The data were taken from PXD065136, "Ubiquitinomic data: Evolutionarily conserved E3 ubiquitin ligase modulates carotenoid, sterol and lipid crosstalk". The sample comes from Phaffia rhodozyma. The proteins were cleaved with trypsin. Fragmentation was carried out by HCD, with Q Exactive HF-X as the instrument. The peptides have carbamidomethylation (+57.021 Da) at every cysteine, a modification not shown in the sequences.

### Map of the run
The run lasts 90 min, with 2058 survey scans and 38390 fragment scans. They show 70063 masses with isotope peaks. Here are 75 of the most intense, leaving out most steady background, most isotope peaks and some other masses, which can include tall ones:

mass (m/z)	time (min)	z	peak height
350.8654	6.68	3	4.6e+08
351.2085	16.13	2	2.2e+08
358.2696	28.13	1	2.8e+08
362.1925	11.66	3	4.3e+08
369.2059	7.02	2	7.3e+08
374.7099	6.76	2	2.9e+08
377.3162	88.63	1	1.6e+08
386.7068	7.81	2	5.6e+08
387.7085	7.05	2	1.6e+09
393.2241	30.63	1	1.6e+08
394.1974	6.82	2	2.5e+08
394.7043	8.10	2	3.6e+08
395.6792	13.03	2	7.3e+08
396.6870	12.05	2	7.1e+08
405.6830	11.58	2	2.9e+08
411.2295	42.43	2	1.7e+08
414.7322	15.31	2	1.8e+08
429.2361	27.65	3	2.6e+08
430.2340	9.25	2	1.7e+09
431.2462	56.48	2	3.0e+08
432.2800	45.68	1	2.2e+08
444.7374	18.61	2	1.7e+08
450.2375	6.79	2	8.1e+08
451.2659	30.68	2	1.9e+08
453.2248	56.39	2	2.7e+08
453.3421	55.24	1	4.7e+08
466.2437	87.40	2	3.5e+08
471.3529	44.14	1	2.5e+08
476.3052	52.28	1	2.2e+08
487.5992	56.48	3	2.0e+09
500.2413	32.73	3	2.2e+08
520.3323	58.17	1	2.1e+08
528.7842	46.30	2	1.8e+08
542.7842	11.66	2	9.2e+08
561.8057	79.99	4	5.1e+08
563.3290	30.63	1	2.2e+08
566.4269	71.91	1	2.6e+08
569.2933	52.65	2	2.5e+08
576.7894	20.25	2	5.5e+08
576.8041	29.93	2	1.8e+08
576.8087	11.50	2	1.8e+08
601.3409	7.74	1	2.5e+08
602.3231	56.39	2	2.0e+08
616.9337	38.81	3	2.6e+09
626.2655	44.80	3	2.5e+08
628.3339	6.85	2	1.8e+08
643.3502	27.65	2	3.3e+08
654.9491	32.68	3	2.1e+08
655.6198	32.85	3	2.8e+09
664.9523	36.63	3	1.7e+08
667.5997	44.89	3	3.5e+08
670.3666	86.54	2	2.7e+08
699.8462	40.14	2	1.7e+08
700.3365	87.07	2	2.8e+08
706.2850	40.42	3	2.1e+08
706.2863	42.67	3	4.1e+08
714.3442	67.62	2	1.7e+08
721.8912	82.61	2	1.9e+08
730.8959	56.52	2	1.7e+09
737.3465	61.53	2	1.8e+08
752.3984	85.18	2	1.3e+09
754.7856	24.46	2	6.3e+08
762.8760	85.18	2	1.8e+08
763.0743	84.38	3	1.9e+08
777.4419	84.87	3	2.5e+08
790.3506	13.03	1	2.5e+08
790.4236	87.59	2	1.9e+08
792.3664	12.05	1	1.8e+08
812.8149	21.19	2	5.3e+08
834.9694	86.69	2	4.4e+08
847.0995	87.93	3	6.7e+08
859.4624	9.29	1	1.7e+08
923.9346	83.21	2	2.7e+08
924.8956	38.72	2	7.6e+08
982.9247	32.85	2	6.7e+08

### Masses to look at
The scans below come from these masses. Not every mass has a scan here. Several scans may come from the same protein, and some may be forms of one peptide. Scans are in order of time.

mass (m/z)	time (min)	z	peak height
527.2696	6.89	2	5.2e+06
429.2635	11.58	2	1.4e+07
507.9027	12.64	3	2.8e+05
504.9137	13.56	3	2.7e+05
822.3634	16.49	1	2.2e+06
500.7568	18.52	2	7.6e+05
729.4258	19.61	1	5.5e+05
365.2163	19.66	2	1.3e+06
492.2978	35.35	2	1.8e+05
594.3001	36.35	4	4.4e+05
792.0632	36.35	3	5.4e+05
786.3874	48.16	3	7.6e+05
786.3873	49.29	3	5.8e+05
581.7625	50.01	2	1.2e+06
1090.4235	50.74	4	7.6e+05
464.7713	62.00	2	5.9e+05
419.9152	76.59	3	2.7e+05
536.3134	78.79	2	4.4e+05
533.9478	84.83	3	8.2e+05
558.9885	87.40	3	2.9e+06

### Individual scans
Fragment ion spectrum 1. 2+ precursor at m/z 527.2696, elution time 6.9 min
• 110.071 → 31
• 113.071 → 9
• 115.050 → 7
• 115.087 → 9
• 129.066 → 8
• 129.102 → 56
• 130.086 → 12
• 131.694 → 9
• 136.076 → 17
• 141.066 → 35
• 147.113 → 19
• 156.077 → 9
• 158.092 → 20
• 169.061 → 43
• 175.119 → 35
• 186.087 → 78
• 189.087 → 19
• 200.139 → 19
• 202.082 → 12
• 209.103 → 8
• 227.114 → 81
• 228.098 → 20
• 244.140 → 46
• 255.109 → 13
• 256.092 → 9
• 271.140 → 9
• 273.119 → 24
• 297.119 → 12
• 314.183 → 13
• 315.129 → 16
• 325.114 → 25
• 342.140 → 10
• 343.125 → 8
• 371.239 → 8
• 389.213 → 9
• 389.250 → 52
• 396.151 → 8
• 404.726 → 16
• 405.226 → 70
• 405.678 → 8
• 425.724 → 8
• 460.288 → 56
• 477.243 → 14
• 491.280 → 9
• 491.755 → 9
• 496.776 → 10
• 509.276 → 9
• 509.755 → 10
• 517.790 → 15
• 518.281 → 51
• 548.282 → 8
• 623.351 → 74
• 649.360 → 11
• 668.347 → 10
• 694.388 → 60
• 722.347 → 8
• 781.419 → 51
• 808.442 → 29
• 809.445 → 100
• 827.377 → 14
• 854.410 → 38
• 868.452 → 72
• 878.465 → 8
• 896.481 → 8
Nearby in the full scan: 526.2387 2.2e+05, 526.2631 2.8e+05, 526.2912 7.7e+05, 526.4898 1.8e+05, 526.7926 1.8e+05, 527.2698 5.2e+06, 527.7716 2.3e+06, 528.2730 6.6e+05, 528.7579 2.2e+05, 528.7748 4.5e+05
Explained peaks:
186.087	b2
623.351	y4
868.452	y7
694.388	y5
129.102	y1-H2O
460.288	y3
389.250	y2
781.419	y6
169.061	b2-NH3
273.119	b3
158.092	a2
147.113	y1
136.076	imm. Y
477.243	int YAK[GG]
255.109	b3-H2O
130.086	y1-NH3
342.140	b4-H2O
256.092	b3-NH3
491.755	y8++
425.724	y7-H2O++
371.239	y2-H2O
343.125	b4-NH3
548.282	int AYAK[GG]
Ranked matches: {"ANSSAYAK[GG]K": "99%"}
From: Lysophosphatidic acid acyltransferase LPAAT and related acyltransferases (A0A0F7SEG8, Phaffia rhodozyma)

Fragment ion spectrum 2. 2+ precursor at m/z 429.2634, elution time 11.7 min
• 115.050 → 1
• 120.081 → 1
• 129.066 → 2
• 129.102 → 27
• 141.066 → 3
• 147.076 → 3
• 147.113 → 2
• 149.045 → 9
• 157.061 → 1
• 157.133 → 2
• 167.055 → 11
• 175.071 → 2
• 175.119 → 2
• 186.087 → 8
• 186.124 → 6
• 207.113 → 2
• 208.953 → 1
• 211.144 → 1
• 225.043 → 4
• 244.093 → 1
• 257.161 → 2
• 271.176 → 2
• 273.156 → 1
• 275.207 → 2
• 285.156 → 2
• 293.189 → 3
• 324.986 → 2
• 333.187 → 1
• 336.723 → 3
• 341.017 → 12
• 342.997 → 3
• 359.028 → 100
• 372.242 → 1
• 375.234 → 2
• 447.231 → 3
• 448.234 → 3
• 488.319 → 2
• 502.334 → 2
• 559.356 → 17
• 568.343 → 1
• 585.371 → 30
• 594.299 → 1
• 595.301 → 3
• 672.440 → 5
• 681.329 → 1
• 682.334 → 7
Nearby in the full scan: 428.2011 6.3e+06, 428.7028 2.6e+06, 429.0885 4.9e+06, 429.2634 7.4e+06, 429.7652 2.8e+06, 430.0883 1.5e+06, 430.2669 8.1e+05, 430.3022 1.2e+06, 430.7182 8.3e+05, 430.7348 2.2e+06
Explained peaks:
129.102	y1-H2O
559.356	y6
186.087	b3
672.440	y7
336.723	y7++
502.334	y5
147.113	y1
275.207	y2
372.242	y8++
115.050	b2
Ranked matches: {"GGALGGGIKK": "90%"}
From: Uncharacterized conserved protein (A0A0F7SJQ7, Phaffia rhodozyma)
Probable second peptide in the scan: SSSFNTGR [z=2] - b2 175.071, y1 175.119, y3 333.187, y4 447.231, y5 594.299, y6 681.329

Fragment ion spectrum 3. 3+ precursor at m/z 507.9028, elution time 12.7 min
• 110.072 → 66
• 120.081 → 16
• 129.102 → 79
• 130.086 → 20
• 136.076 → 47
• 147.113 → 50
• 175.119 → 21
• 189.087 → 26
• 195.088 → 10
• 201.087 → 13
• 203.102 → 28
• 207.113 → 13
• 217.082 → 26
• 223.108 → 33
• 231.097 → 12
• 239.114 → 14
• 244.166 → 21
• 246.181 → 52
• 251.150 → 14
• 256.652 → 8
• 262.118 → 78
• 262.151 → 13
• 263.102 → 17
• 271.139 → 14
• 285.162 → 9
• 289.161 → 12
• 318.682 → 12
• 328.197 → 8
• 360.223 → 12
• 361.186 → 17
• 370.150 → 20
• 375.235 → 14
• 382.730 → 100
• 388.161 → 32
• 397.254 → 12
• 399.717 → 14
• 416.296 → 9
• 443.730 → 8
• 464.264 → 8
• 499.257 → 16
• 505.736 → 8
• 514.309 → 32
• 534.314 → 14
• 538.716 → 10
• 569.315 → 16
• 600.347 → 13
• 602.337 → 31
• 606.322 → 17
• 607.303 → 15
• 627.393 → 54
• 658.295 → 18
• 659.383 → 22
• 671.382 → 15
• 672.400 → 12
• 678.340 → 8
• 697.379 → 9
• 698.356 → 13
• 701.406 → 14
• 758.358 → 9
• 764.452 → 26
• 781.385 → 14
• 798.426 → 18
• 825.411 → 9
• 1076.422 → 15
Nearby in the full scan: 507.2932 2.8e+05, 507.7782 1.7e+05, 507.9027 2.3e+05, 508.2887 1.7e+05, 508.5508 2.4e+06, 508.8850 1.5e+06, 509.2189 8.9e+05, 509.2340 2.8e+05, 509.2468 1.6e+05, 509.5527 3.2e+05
Explained peaks:
129.102	y1-H2O
110.072	imm. H
147.113	y1
203.102	a2
130.086	y1-NH3
120.081	imm. F
607.303	y6
231.097	b2
825.411	y8
678.340	y7
Ranked matches: {"TESNHQFASATNSK": "90%"}
From: histone deacetylase (A0A0F7STK8, Phaffia rhodozyma)
Probable second peptide in the scan: SYHLNRPK [z=2] - y2 244.166, b3 388.161, y4 514.309, y5 627.393, y6 764.452

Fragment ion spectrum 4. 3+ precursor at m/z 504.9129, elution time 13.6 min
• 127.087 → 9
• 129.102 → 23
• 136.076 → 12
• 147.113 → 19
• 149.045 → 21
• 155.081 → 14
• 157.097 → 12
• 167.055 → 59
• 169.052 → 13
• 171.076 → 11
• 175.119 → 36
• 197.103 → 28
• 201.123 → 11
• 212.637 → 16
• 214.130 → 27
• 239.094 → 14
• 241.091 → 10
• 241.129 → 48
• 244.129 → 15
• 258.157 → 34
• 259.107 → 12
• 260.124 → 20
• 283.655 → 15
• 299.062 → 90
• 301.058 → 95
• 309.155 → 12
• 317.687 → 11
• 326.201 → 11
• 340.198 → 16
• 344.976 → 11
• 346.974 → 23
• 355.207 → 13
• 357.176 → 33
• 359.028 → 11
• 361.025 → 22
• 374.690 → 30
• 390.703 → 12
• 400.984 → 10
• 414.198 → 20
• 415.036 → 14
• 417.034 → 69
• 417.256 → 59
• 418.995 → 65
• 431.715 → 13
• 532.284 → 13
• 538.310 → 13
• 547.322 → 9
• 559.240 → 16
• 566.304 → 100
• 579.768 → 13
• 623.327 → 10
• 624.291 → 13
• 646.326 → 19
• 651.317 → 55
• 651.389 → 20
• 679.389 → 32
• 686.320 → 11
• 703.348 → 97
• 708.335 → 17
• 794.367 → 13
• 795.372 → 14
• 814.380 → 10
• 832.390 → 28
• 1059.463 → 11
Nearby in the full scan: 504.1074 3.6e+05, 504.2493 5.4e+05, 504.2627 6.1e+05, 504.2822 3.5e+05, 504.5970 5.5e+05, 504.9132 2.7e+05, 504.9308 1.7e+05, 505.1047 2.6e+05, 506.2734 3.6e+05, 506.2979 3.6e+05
Explained peaks:
175.119	y1
708.335	y11++
559.240	y4
579.768	y8++
157.097	a2
1059.463	y7
Ranked matches: {"PSGIVEEK[GG]SCHR": "55%", "something unlisted": "45%"}
From: Permease of the major facilitator superfamily (A0A0F7SZ40, Phaffia rhodozyma), if the peptide is right

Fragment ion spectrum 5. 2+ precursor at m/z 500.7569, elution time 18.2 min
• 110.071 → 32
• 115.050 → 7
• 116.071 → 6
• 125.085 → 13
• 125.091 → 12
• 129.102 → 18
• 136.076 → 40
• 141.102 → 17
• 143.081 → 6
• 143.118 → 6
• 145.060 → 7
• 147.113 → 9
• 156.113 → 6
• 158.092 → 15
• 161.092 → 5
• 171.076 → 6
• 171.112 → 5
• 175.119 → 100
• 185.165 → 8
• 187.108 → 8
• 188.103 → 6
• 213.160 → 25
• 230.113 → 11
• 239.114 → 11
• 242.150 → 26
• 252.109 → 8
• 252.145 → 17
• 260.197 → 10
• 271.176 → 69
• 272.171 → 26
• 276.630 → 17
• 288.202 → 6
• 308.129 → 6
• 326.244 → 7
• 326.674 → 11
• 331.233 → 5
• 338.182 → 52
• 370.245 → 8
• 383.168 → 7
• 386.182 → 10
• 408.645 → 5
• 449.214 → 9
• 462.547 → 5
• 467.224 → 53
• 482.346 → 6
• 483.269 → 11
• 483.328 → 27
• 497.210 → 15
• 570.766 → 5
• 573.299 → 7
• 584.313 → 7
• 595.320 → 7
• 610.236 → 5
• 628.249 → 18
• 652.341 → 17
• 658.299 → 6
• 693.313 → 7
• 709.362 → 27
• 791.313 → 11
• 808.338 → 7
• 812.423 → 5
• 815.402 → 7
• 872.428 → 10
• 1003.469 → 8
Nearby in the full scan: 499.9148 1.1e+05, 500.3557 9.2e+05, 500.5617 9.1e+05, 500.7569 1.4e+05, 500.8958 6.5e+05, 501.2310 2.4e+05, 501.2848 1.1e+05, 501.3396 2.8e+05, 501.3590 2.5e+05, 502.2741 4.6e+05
Explained peaks: none
Ranked matches: no peptide assigned

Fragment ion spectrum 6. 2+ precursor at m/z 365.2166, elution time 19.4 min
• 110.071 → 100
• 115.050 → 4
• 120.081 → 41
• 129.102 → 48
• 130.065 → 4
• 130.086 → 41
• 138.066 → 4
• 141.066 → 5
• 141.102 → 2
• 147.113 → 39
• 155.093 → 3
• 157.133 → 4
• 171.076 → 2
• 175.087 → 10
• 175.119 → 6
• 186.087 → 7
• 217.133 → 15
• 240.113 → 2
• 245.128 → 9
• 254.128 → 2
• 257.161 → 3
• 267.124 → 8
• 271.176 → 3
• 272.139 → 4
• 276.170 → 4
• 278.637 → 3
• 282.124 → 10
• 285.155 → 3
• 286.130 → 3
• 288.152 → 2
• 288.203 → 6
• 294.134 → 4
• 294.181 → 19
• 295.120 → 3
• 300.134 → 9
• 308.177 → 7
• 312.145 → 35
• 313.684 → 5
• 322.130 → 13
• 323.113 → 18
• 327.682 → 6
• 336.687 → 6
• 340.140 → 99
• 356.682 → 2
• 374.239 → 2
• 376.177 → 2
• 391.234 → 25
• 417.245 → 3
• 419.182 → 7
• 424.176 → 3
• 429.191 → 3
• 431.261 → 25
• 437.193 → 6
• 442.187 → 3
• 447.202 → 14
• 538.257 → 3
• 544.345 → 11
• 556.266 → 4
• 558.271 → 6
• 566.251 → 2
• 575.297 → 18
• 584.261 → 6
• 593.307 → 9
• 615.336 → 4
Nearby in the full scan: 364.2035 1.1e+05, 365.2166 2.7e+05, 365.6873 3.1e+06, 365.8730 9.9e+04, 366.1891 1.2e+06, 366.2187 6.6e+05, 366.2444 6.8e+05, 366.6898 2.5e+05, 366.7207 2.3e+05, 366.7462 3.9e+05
Relative to scan 2, this peptide measures about 128.09 Da lighter. Recurring here: scan 2's b2, b3 and y1. Moved by the same mass: that scan's y5 to 374.239 (y4 here), y6 to 431.261 (y5 here), y7 to 544.345 (y6 here).
Explained peaks:
129.102	y1-H2O
130.086	y1-NH3
147.113	y1
431.261	y5
544.345	y6
186.087	b3
115.050	b2
374.239	y4
Ranked matches: {"GGALGGGIK": "99%"}
From: Uncharacterized conserved protein (A0A0F7SJQ7, Phaffia rhodozyma)

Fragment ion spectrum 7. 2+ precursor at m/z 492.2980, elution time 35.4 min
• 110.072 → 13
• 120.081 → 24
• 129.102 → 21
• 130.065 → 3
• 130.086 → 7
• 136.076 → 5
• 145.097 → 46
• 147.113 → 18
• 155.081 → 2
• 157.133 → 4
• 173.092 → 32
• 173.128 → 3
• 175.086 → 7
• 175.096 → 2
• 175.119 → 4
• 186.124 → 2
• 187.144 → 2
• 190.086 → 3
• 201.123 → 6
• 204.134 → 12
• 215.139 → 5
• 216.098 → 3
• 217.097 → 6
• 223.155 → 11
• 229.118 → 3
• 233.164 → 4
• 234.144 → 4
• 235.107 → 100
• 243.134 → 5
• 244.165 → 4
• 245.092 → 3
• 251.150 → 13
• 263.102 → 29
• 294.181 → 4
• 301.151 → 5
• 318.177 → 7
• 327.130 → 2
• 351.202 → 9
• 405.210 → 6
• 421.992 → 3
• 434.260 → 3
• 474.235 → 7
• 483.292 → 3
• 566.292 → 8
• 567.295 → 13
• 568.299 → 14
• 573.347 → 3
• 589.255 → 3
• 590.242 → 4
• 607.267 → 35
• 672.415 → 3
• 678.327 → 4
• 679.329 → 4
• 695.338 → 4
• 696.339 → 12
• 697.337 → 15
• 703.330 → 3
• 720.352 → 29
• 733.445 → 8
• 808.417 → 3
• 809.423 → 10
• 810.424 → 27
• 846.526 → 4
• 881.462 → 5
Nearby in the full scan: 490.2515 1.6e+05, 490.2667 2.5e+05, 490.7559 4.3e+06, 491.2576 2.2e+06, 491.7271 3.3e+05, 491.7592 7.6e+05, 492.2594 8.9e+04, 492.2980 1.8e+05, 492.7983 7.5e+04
Explained peaks:
129.102	y1-H2O
147.113	y1
110.072	imm. H
251.150	b2
223.155	a2
733.445	y7
130.086	y1-NH3
234.144	y2
846.526	y8
483.292	p-H2O++
434.260	y4
Ranked matches: {"HLTVVSLSK": "90%"}
From: COP9 signalosome, subunit CSN7 (A0A0F7SJ07, Phaffia rhodozyma)
Probable second peptide in the scan: TALESQFGK [z=2] - b2 173.092, y2 204.134, y3 351.202, y5 566.292, y6 695.338, y7 808.417

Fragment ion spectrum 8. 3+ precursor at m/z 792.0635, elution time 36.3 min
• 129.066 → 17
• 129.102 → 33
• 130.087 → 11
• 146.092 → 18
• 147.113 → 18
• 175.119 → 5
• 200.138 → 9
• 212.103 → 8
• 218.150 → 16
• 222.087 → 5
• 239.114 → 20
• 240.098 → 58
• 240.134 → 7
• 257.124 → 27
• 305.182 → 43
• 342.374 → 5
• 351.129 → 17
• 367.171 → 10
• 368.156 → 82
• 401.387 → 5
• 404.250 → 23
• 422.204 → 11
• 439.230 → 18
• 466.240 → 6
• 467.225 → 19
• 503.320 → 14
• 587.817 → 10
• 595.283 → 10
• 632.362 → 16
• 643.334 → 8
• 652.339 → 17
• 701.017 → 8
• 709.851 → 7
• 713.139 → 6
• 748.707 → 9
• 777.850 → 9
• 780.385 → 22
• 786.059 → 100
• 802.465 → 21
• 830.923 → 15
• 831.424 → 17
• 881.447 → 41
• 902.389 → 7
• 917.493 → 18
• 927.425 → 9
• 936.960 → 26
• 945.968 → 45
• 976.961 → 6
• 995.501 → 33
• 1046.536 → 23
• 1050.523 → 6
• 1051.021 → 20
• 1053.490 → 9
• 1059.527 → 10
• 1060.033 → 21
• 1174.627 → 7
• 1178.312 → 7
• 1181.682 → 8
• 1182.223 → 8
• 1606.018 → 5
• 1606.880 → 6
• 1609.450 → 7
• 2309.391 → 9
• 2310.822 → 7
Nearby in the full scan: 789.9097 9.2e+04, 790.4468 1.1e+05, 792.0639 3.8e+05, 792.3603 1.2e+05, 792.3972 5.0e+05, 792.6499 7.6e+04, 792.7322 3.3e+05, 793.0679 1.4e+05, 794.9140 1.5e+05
Explained peaks:
786.059	p-H2O+++
368.156	b3-NH3
240.098	b2-NH3
945.968	y16++
305.182	y3
881.447	y15++
995.501	y17++
129.102	y1-H2O
257.124	b2
936.960	y16-H2O++
404.250	y4
1046.536	y10
1060.033	y18++ isotope
802.465	y8
239.114	b2-H2O
1051.021	y18-NH3++
467.225	b4-NH3
147.113	y1
917.493	y9
652.339	y12++
831.424	y14++ isotope
218.150	y2
632.362	y6
830.923	y14++
503.320	y5
130.087	y1-NH3
367.171	b3-H2O
587.817	y11++
1059.527	y18++
595.283	b5-H2O
1053.490	b8-H2O
777.850	b12-H2O++
927.425	b15-H2O++
200.138	y2-H2O
643.334	y12-H2O++
1174.627	y11
709.851	y13++
1050.523	y18-H2O++
976.961	b16-H2O++
466.240	b4-H2O
Ranked matches: {"QQQVETK[GG]DEKEDGIEVVSAK": "99%"}
From: Permease of the major facilitator superfamily (A0A0F7SZ40, Phaffia rhodozyma)

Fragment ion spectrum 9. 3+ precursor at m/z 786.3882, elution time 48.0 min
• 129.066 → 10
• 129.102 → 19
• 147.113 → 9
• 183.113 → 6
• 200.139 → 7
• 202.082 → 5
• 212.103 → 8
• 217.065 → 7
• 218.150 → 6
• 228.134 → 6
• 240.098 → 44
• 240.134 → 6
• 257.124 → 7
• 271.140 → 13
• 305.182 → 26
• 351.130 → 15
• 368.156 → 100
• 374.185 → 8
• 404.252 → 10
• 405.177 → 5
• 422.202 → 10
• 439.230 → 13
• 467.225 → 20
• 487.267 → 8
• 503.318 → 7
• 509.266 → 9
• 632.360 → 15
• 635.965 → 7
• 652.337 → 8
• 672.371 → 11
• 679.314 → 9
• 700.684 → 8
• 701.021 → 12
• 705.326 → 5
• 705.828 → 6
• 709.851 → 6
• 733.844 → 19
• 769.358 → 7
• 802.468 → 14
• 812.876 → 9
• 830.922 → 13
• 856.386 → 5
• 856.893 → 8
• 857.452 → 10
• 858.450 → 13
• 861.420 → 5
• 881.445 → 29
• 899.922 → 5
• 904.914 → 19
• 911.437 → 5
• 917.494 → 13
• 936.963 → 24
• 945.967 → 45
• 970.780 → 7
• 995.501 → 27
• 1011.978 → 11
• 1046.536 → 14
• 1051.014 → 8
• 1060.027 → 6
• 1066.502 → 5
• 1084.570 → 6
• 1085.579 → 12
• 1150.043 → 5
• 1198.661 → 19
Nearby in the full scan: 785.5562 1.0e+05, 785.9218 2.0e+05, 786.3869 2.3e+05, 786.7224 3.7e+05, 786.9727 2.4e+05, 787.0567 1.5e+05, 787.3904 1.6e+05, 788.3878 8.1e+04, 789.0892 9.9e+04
Compared with scan 8, this peptide measures about 17.03 Da lighter. Shared peaks include scan 8's y9, y10, y12++, y13++, y14++, y15++, y16++ and y17++. Moved by the same mass: scan 8's b2 to 240.098.
Explained peaks:
368.156	b3
945.967	y16++
240.098	b2
881.445	y15++
995.501	y17++
305.182	y3
936.963	y16-H2O++
467.225	b4
129.102	y1-H2O
632.360	y6
351.130	b3-NH3
802.468	y8
1046.536	y10
439.230	a4
917.494	y9
830.922	y14++
404.252	y4
147.113	y1
212.103	a2
652.337	y12++
1051.014	y18-NH3++
257.124	int QQ
200.139	y2-H2O
503.318	y5
709.851	y13++
228.134	int QV
218.150	y2
Ranked matches: {"[Gln->pyro-Glu]-QQQVETK[GG]DEKEDGIEVVSAK": "95%"}
From: Permease of the major facilitator superfamily (A0A0F7SZ40, Phaffia rhodozyma)

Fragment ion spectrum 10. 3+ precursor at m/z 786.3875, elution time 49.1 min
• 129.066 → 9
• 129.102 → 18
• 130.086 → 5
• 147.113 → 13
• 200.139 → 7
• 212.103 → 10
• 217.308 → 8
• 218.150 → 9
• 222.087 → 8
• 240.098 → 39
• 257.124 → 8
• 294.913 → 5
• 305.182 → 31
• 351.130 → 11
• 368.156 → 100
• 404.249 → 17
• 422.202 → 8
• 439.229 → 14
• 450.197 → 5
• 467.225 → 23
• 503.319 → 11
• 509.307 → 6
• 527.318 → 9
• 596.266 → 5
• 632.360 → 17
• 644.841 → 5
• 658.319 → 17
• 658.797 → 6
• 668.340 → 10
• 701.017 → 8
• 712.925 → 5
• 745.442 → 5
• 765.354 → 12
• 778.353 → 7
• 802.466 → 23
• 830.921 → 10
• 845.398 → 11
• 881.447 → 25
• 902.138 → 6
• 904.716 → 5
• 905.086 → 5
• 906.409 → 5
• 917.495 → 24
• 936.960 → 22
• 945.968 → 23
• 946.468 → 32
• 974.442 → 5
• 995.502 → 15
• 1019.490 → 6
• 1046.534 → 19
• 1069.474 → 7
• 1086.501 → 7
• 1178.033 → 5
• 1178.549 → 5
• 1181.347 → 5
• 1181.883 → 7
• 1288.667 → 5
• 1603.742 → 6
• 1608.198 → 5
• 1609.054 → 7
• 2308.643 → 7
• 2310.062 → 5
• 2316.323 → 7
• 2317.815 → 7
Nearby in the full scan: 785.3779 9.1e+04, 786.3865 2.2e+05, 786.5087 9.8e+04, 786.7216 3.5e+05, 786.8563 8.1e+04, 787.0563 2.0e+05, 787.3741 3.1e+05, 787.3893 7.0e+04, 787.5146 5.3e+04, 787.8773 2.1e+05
The same precursor as scan 9. A modification may sit on another residue here, which would move the fragments between the two sites. Shared peaks include that scan's y6, y8, y9, y10, y14++, y15++, y16++ and y17++.
Explained peaks:
368.156	b3
240.098	b2
946.468	y16++ isotope
305.182	y3
881.447	y15++
917.495	y9
467.225	b4
802.466	y8
945.968	y16++
936.960	y16-H2O++
1046.534	y10
129.102	y1-H2O
632.360	y6
404.249	y4
995.502	y17++
439.229	a4
147.113	y1
351.130	b3-NH3
503.319	y5
830.921	y14++
212.103	a2
218.150	y2
257.124	int QQ
222.087	b2-H2O
200.139	y2-H2O
1069.474	b9
778.353	b12++
1288.667	y11
745.442	y7
644.841	y11++
130.086	y1-NH3
450.197	b4-NH3
596.266	b5
Ranked matches: {"[Gln->pyro-Glu]-QQQVETKDEK[GG]EDGIEVVSAK": "98%"}
From: Permease of the major facilitator superfamily (A0A0F7SZ40, Phaffia rhodozyma)

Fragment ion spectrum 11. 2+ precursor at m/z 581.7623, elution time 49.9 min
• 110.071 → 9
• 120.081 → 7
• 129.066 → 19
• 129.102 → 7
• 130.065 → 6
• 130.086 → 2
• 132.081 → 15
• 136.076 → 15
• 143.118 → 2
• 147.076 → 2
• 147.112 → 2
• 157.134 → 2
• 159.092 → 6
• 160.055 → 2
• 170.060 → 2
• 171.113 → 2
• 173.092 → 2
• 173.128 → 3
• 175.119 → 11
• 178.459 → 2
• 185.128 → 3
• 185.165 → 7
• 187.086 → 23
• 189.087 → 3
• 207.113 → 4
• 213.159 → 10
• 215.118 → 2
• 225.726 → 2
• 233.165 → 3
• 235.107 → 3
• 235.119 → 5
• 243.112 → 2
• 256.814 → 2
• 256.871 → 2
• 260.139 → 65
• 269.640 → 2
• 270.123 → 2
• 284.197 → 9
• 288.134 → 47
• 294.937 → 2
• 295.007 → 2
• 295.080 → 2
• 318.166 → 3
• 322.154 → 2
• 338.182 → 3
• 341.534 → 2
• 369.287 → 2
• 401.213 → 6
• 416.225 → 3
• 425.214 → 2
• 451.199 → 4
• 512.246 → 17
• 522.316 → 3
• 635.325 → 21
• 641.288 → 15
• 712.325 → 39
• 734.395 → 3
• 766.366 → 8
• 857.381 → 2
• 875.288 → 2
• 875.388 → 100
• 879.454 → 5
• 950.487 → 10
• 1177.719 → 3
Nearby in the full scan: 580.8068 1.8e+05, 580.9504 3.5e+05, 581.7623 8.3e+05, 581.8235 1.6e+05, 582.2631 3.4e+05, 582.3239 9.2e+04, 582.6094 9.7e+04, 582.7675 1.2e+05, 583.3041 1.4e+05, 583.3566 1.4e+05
Explained peaks:
875.388	y7
260.139	a2
288.134	b2
712.325	y6
512.246	y4
641.288	y5
136.076	imm. Y
175.119	y1
159.092	imm. W
451.199	b3
207.113	int YA-CO
338.182	y2
235.107	int YA
270.123	b2-H2O
857.381	y7-H2O
425.214	y3
Ranked matches: {"TWYAESSYR": "99%"}
From: histone deacetylase (A0A0F7STK8, Phaffia rhodozyma)

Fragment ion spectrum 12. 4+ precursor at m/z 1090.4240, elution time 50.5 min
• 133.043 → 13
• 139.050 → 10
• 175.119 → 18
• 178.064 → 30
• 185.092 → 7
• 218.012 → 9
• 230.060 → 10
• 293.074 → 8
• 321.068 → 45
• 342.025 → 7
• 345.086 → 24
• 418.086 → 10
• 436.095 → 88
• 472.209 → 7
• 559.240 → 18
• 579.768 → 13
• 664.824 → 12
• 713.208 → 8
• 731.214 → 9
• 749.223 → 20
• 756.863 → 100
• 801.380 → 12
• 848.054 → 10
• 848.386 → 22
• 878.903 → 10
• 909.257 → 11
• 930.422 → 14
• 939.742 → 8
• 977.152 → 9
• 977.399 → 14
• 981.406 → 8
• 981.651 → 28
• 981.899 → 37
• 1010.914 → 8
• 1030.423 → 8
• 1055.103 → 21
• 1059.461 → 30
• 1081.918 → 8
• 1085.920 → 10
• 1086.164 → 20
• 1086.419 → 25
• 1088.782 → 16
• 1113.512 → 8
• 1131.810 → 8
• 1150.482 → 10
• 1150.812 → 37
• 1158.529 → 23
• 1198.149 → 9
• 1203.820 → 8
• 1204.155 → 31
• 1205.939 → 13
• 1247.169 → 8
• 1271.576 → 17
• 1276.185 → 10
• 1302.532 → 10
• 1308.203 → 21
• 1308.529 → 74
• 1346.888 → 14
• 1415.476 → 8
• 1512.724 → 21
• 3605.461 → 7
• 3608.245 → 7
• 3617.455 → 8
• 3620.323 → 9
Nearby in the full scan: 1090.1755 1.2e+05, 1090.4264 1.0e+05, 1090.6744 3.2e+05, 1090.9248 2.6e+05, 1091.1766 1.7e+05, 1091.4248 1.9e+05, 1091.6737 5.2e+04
Explained peaks:
756.863	y12++
436.095	b3
1308.529	y33+++ isotope
321.068	b2
981.899	y33++++ 2nd isotope
1150.812	y29+++ isotope
1204.155	y30+++ isotope
1059.461	y7
981.651	y33++++ isotope
1086.419	p-NH3++++ 2nd isotope
1158.529	y8
848.386	y21+++ isotope
1055.103	y26+++
1512.724	y12
1308.203	y33+++
1086.164	p-NH3++++ isotope
749.223	b6
559.240	y4
175.119	y1
1271.576	y21++
1088.782	y27+++
930.422	y6
579.768	y8++
133.043	a1
664.824	y10++
801.380	y5
909.257	b7
878.903	y14++
1150.482	y29+++
1085.920	p-NH3++++
418.086	b3-H2O
848.054	y21+++
731.214	b6-H2O
1113.512	y19++
293.074	a2
939.742	y23+++
981.406	y33++++
1203.820	y30+++
472.209	y3
185.092	int PS
Ranked matches: {"CCDPSECGQTGCECDCRPVSADEDPSGIVEEK[GG]SCHR with an M+1 precursor": "99%"}
From: Permease of the major facilitator superfamily (A0A0F7SZ40, Phaffia rhodozyma)

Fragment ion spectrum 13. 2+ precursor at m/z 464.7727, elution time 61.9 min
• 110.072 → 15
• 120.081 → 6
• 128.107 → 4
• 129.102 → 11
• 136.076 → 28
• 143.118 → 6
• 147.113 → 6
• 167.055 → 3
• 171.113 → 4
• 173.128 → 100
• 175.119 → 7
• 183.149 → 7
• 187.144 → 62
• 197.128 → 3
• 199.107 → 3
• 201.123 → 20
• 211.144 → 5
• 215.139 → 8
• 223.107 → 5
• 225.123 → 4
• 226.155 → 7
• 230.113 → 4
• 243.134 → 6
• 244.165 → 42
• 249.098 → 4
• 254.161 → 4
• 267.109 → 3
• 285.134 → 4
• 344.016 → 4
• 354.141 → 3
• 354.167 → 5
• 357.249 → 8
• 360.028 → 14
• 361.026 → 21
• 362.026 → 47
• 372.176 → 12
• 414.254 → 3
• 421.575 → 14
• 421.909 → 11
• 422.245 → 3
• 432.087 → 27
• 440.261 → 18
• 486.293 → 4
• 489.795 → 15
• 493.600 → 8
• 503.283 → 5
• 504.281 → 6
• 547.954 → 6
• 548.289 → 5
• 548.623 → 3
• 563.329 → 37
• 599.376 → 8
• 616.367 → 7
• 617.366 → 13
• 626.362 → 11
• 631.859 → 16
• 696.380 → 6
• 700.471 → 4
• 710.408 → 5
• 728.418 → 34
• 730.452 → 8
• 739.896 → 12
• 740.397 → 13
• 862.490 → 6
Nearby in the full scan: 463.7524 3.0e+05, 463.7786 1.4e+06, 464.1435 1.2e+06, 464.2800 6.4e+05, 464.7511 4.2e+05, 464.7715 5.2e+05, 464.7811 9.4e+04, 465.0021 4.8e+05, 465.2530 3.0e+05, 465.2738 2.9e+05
Explained peaks:
173.128	a2
244.165	y2
728.418	y6
201.123	b2
372.176	int ELE
129.102	y1-H2O
599.376	y5
357.249	y3
226.155	y2-H2O
147.113	y1
710.408	y6-H2O
354.167	int ELE-H2O
486.293	y4
Ranked matches: {"TVELELPK": "99%"}
From: Ribosomal protein S24/S35, mitochondrial, conserved domain (A0A0F7SPX7, Phaffia rhodozyma)

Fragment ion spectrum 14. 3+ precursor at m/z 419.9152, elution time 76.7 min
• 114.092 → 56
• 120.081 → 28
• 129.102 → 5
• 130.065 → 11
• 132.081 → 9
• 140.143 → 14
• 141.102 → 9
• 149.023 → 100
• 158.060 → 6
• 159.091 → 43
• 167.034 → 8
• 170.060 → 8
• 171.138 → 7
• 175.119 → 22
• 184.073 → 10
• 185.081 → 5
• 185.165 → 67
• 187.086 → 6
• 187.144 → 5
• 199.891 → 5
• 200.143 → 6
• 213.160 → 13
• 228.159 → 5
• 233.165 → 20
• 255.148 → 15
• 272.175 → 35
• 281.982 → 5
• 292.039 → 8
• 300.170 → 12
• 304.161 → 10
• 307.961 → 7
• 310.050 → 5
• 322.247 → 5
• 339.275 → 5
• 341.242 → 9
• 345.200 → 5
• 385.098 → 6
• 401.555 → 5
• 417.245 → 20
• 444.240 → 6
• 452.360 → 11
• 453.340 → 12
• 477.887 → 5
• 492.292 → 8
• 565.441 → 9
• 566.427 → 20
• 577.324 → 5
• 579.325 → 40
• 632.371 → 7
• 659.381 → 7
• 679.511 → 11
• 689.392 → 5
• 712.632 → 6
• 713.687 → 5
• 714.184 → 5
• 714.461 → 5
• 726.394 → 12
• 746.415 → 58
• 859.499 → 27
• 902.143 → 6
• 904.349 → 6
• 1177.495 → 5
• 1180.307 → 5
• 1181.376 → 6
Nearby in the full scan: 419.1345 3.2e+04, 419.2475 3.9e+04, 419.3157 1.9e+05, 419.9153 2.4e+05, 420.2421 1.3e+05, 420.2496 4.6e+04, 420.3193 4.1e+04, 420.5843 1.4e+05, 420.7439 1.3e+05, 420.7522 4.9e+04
Explained peaks:
185.165	a2
746.415	y5
159.091	imm. W
859.499	y6
175.119	y1
417.245	y3
213.160	b2
304.161	y2
659.381	y4
Ranked matches: {"VIWLSK[GG]LER": "98%"}
From: Permease of the major facilitator superfamily (A0A0F7SZ40, Phaffia rhodozyma)

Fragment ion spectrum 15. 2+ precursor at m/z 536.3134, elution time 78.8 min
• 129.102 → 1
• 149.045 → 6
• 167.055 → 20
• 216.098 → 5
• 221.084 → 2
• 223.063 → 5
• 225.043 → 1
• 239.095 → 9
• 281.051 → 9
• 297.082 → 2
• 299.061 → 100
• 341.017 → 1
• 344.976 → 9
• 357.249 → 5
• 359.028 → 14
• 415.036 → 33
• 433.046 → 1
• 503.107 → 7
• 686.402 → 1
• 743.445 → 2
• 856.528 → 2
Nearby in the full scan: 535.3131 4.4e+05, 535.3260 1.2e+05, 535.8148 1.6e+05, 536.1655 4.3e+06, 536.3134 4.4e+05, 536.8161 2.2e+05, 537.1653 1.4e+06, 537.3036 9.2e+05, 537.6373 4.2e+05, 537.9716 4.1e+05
Explained peaks:
216.098	b2
357.249	y3
743.445	y6
856.528	y7
129.102	y1-H2O
Ranked matches: {"SQLWTVPIK": "90%"}
From: Lysophosphatidic acid acyltransferase LPAAT and related acyltransferases (A0A0F7SEG8, Phaffia rhodozyma)

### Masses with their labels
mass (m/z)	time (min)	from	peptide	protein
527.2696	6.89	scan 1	ANSSAYAK[GG]K	Lysophosphatidic acid acyltransferase LPAAT and related acyltransferases (A0A0F7SEG8)
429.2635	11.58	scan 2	GGALGGGIKK	Uncharacterized conserved protein (A0A0F7SJQ7)
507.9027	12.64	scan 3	TESNHQFASATNSK	histone deacetylase (A0A0F7STK8)
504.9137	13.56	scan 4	PSGIVEEK[GG]SCHR (uncertain)	Permease of the major facilitator superfamily (A0A0F7SZ40), if the peptide is right
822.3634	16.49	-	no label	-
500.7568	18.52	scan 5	no label	-
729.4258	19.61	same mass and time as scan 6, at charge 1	GGALGGGIK	Uncharacterized conserved protein (A0A0F7SJQ7)
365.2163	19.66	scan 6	GGALGGGIK	Uncharacterized conserved protein (A0A0F7SJQ7)
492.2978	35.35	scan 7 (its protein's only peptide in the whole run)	HLTVVSLSK	COP9 signalosome, subunit CSN7 (A0A0F7SJ07) (rests on one peptide)
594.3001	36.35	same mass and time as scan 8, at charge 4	QQQVETK[GG]DEKEDGIEVVSAK	Permease of the major facilitator superfamily (A0A0F7SZ40)
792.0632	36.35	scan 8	QQQVETK[GG]DEKEDGIEVVSAK	Permease of the major facilitator superfamily (A0A0F7SZ40)
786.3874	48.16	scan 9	[Gln->pyro-Glu]-QQQVETK[GG]DEKEDGIEVVSAK	Permease of the major facilitator superfamily (A0A0F7SZ40)
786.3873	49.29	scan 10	[Gln->pyro-Glu]-QQQVETKDEK[GG]EDGIEVVSAK	Permease of the major facilitator superfamily (A0A0F7SZ40)
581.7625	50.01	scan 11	TWYAESSYR	histone deacetylase (A0A0F7STK8)
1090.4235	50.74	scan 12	CCDPSECGQTGCECDCRPVSADEDPSGIVEEK[GG]SCHR with an M+1 precursor	Permease of the major facilitator superfamily (A0A0F7SZ40)
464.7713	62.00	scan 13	TVELELPK	Ribosomal protein S24/S35, mitochondrial, conserved domain (A0A0F7SPX7)
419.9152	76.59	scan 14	VIWLSK[GG]LER	Permease of the major facilitator superfamily (A0A0F7SZ40)
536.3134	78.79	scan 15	SQLWTVPIK	Lysophosphatidic acid acyltransferase LPAAT and related acyltransferases (A0A0F7SEG8)
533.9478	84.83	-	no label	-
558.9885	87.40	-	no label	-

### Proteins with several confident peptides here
- Scans 1 and 15: 2 peptides of Lysophosphatidic acid acyltransferase LPAAT and related acyltransferases (A0A0F7SEG8, Phaffia rhodozyma). These scans cover residues 19-27 and 233-241 of its 417 residues.
- Scans 2 and 6: 2 peptides of Uncharacterized conserved protein (A0A0F7SJQ7, Phaffia rhodozyma). These scans cover residues 50-59 of its 64 residues.
- Scans 3 and 11: 2 peptides of histone deacetylase (A0A0F7STK8, Phaffia rhodozyma). These scans cover residues 46-59 and 690-698 of its 757 residues.
- Scans 8, 9, 10, 12 and 14: 3 peptides of Permease of the major facilitator superfamily (A0A0F7SZ40, Phaffia rhodozyma). These scans cover residues 261-269 and 494-549 of its 573 residues. Scan 4 may belong here too.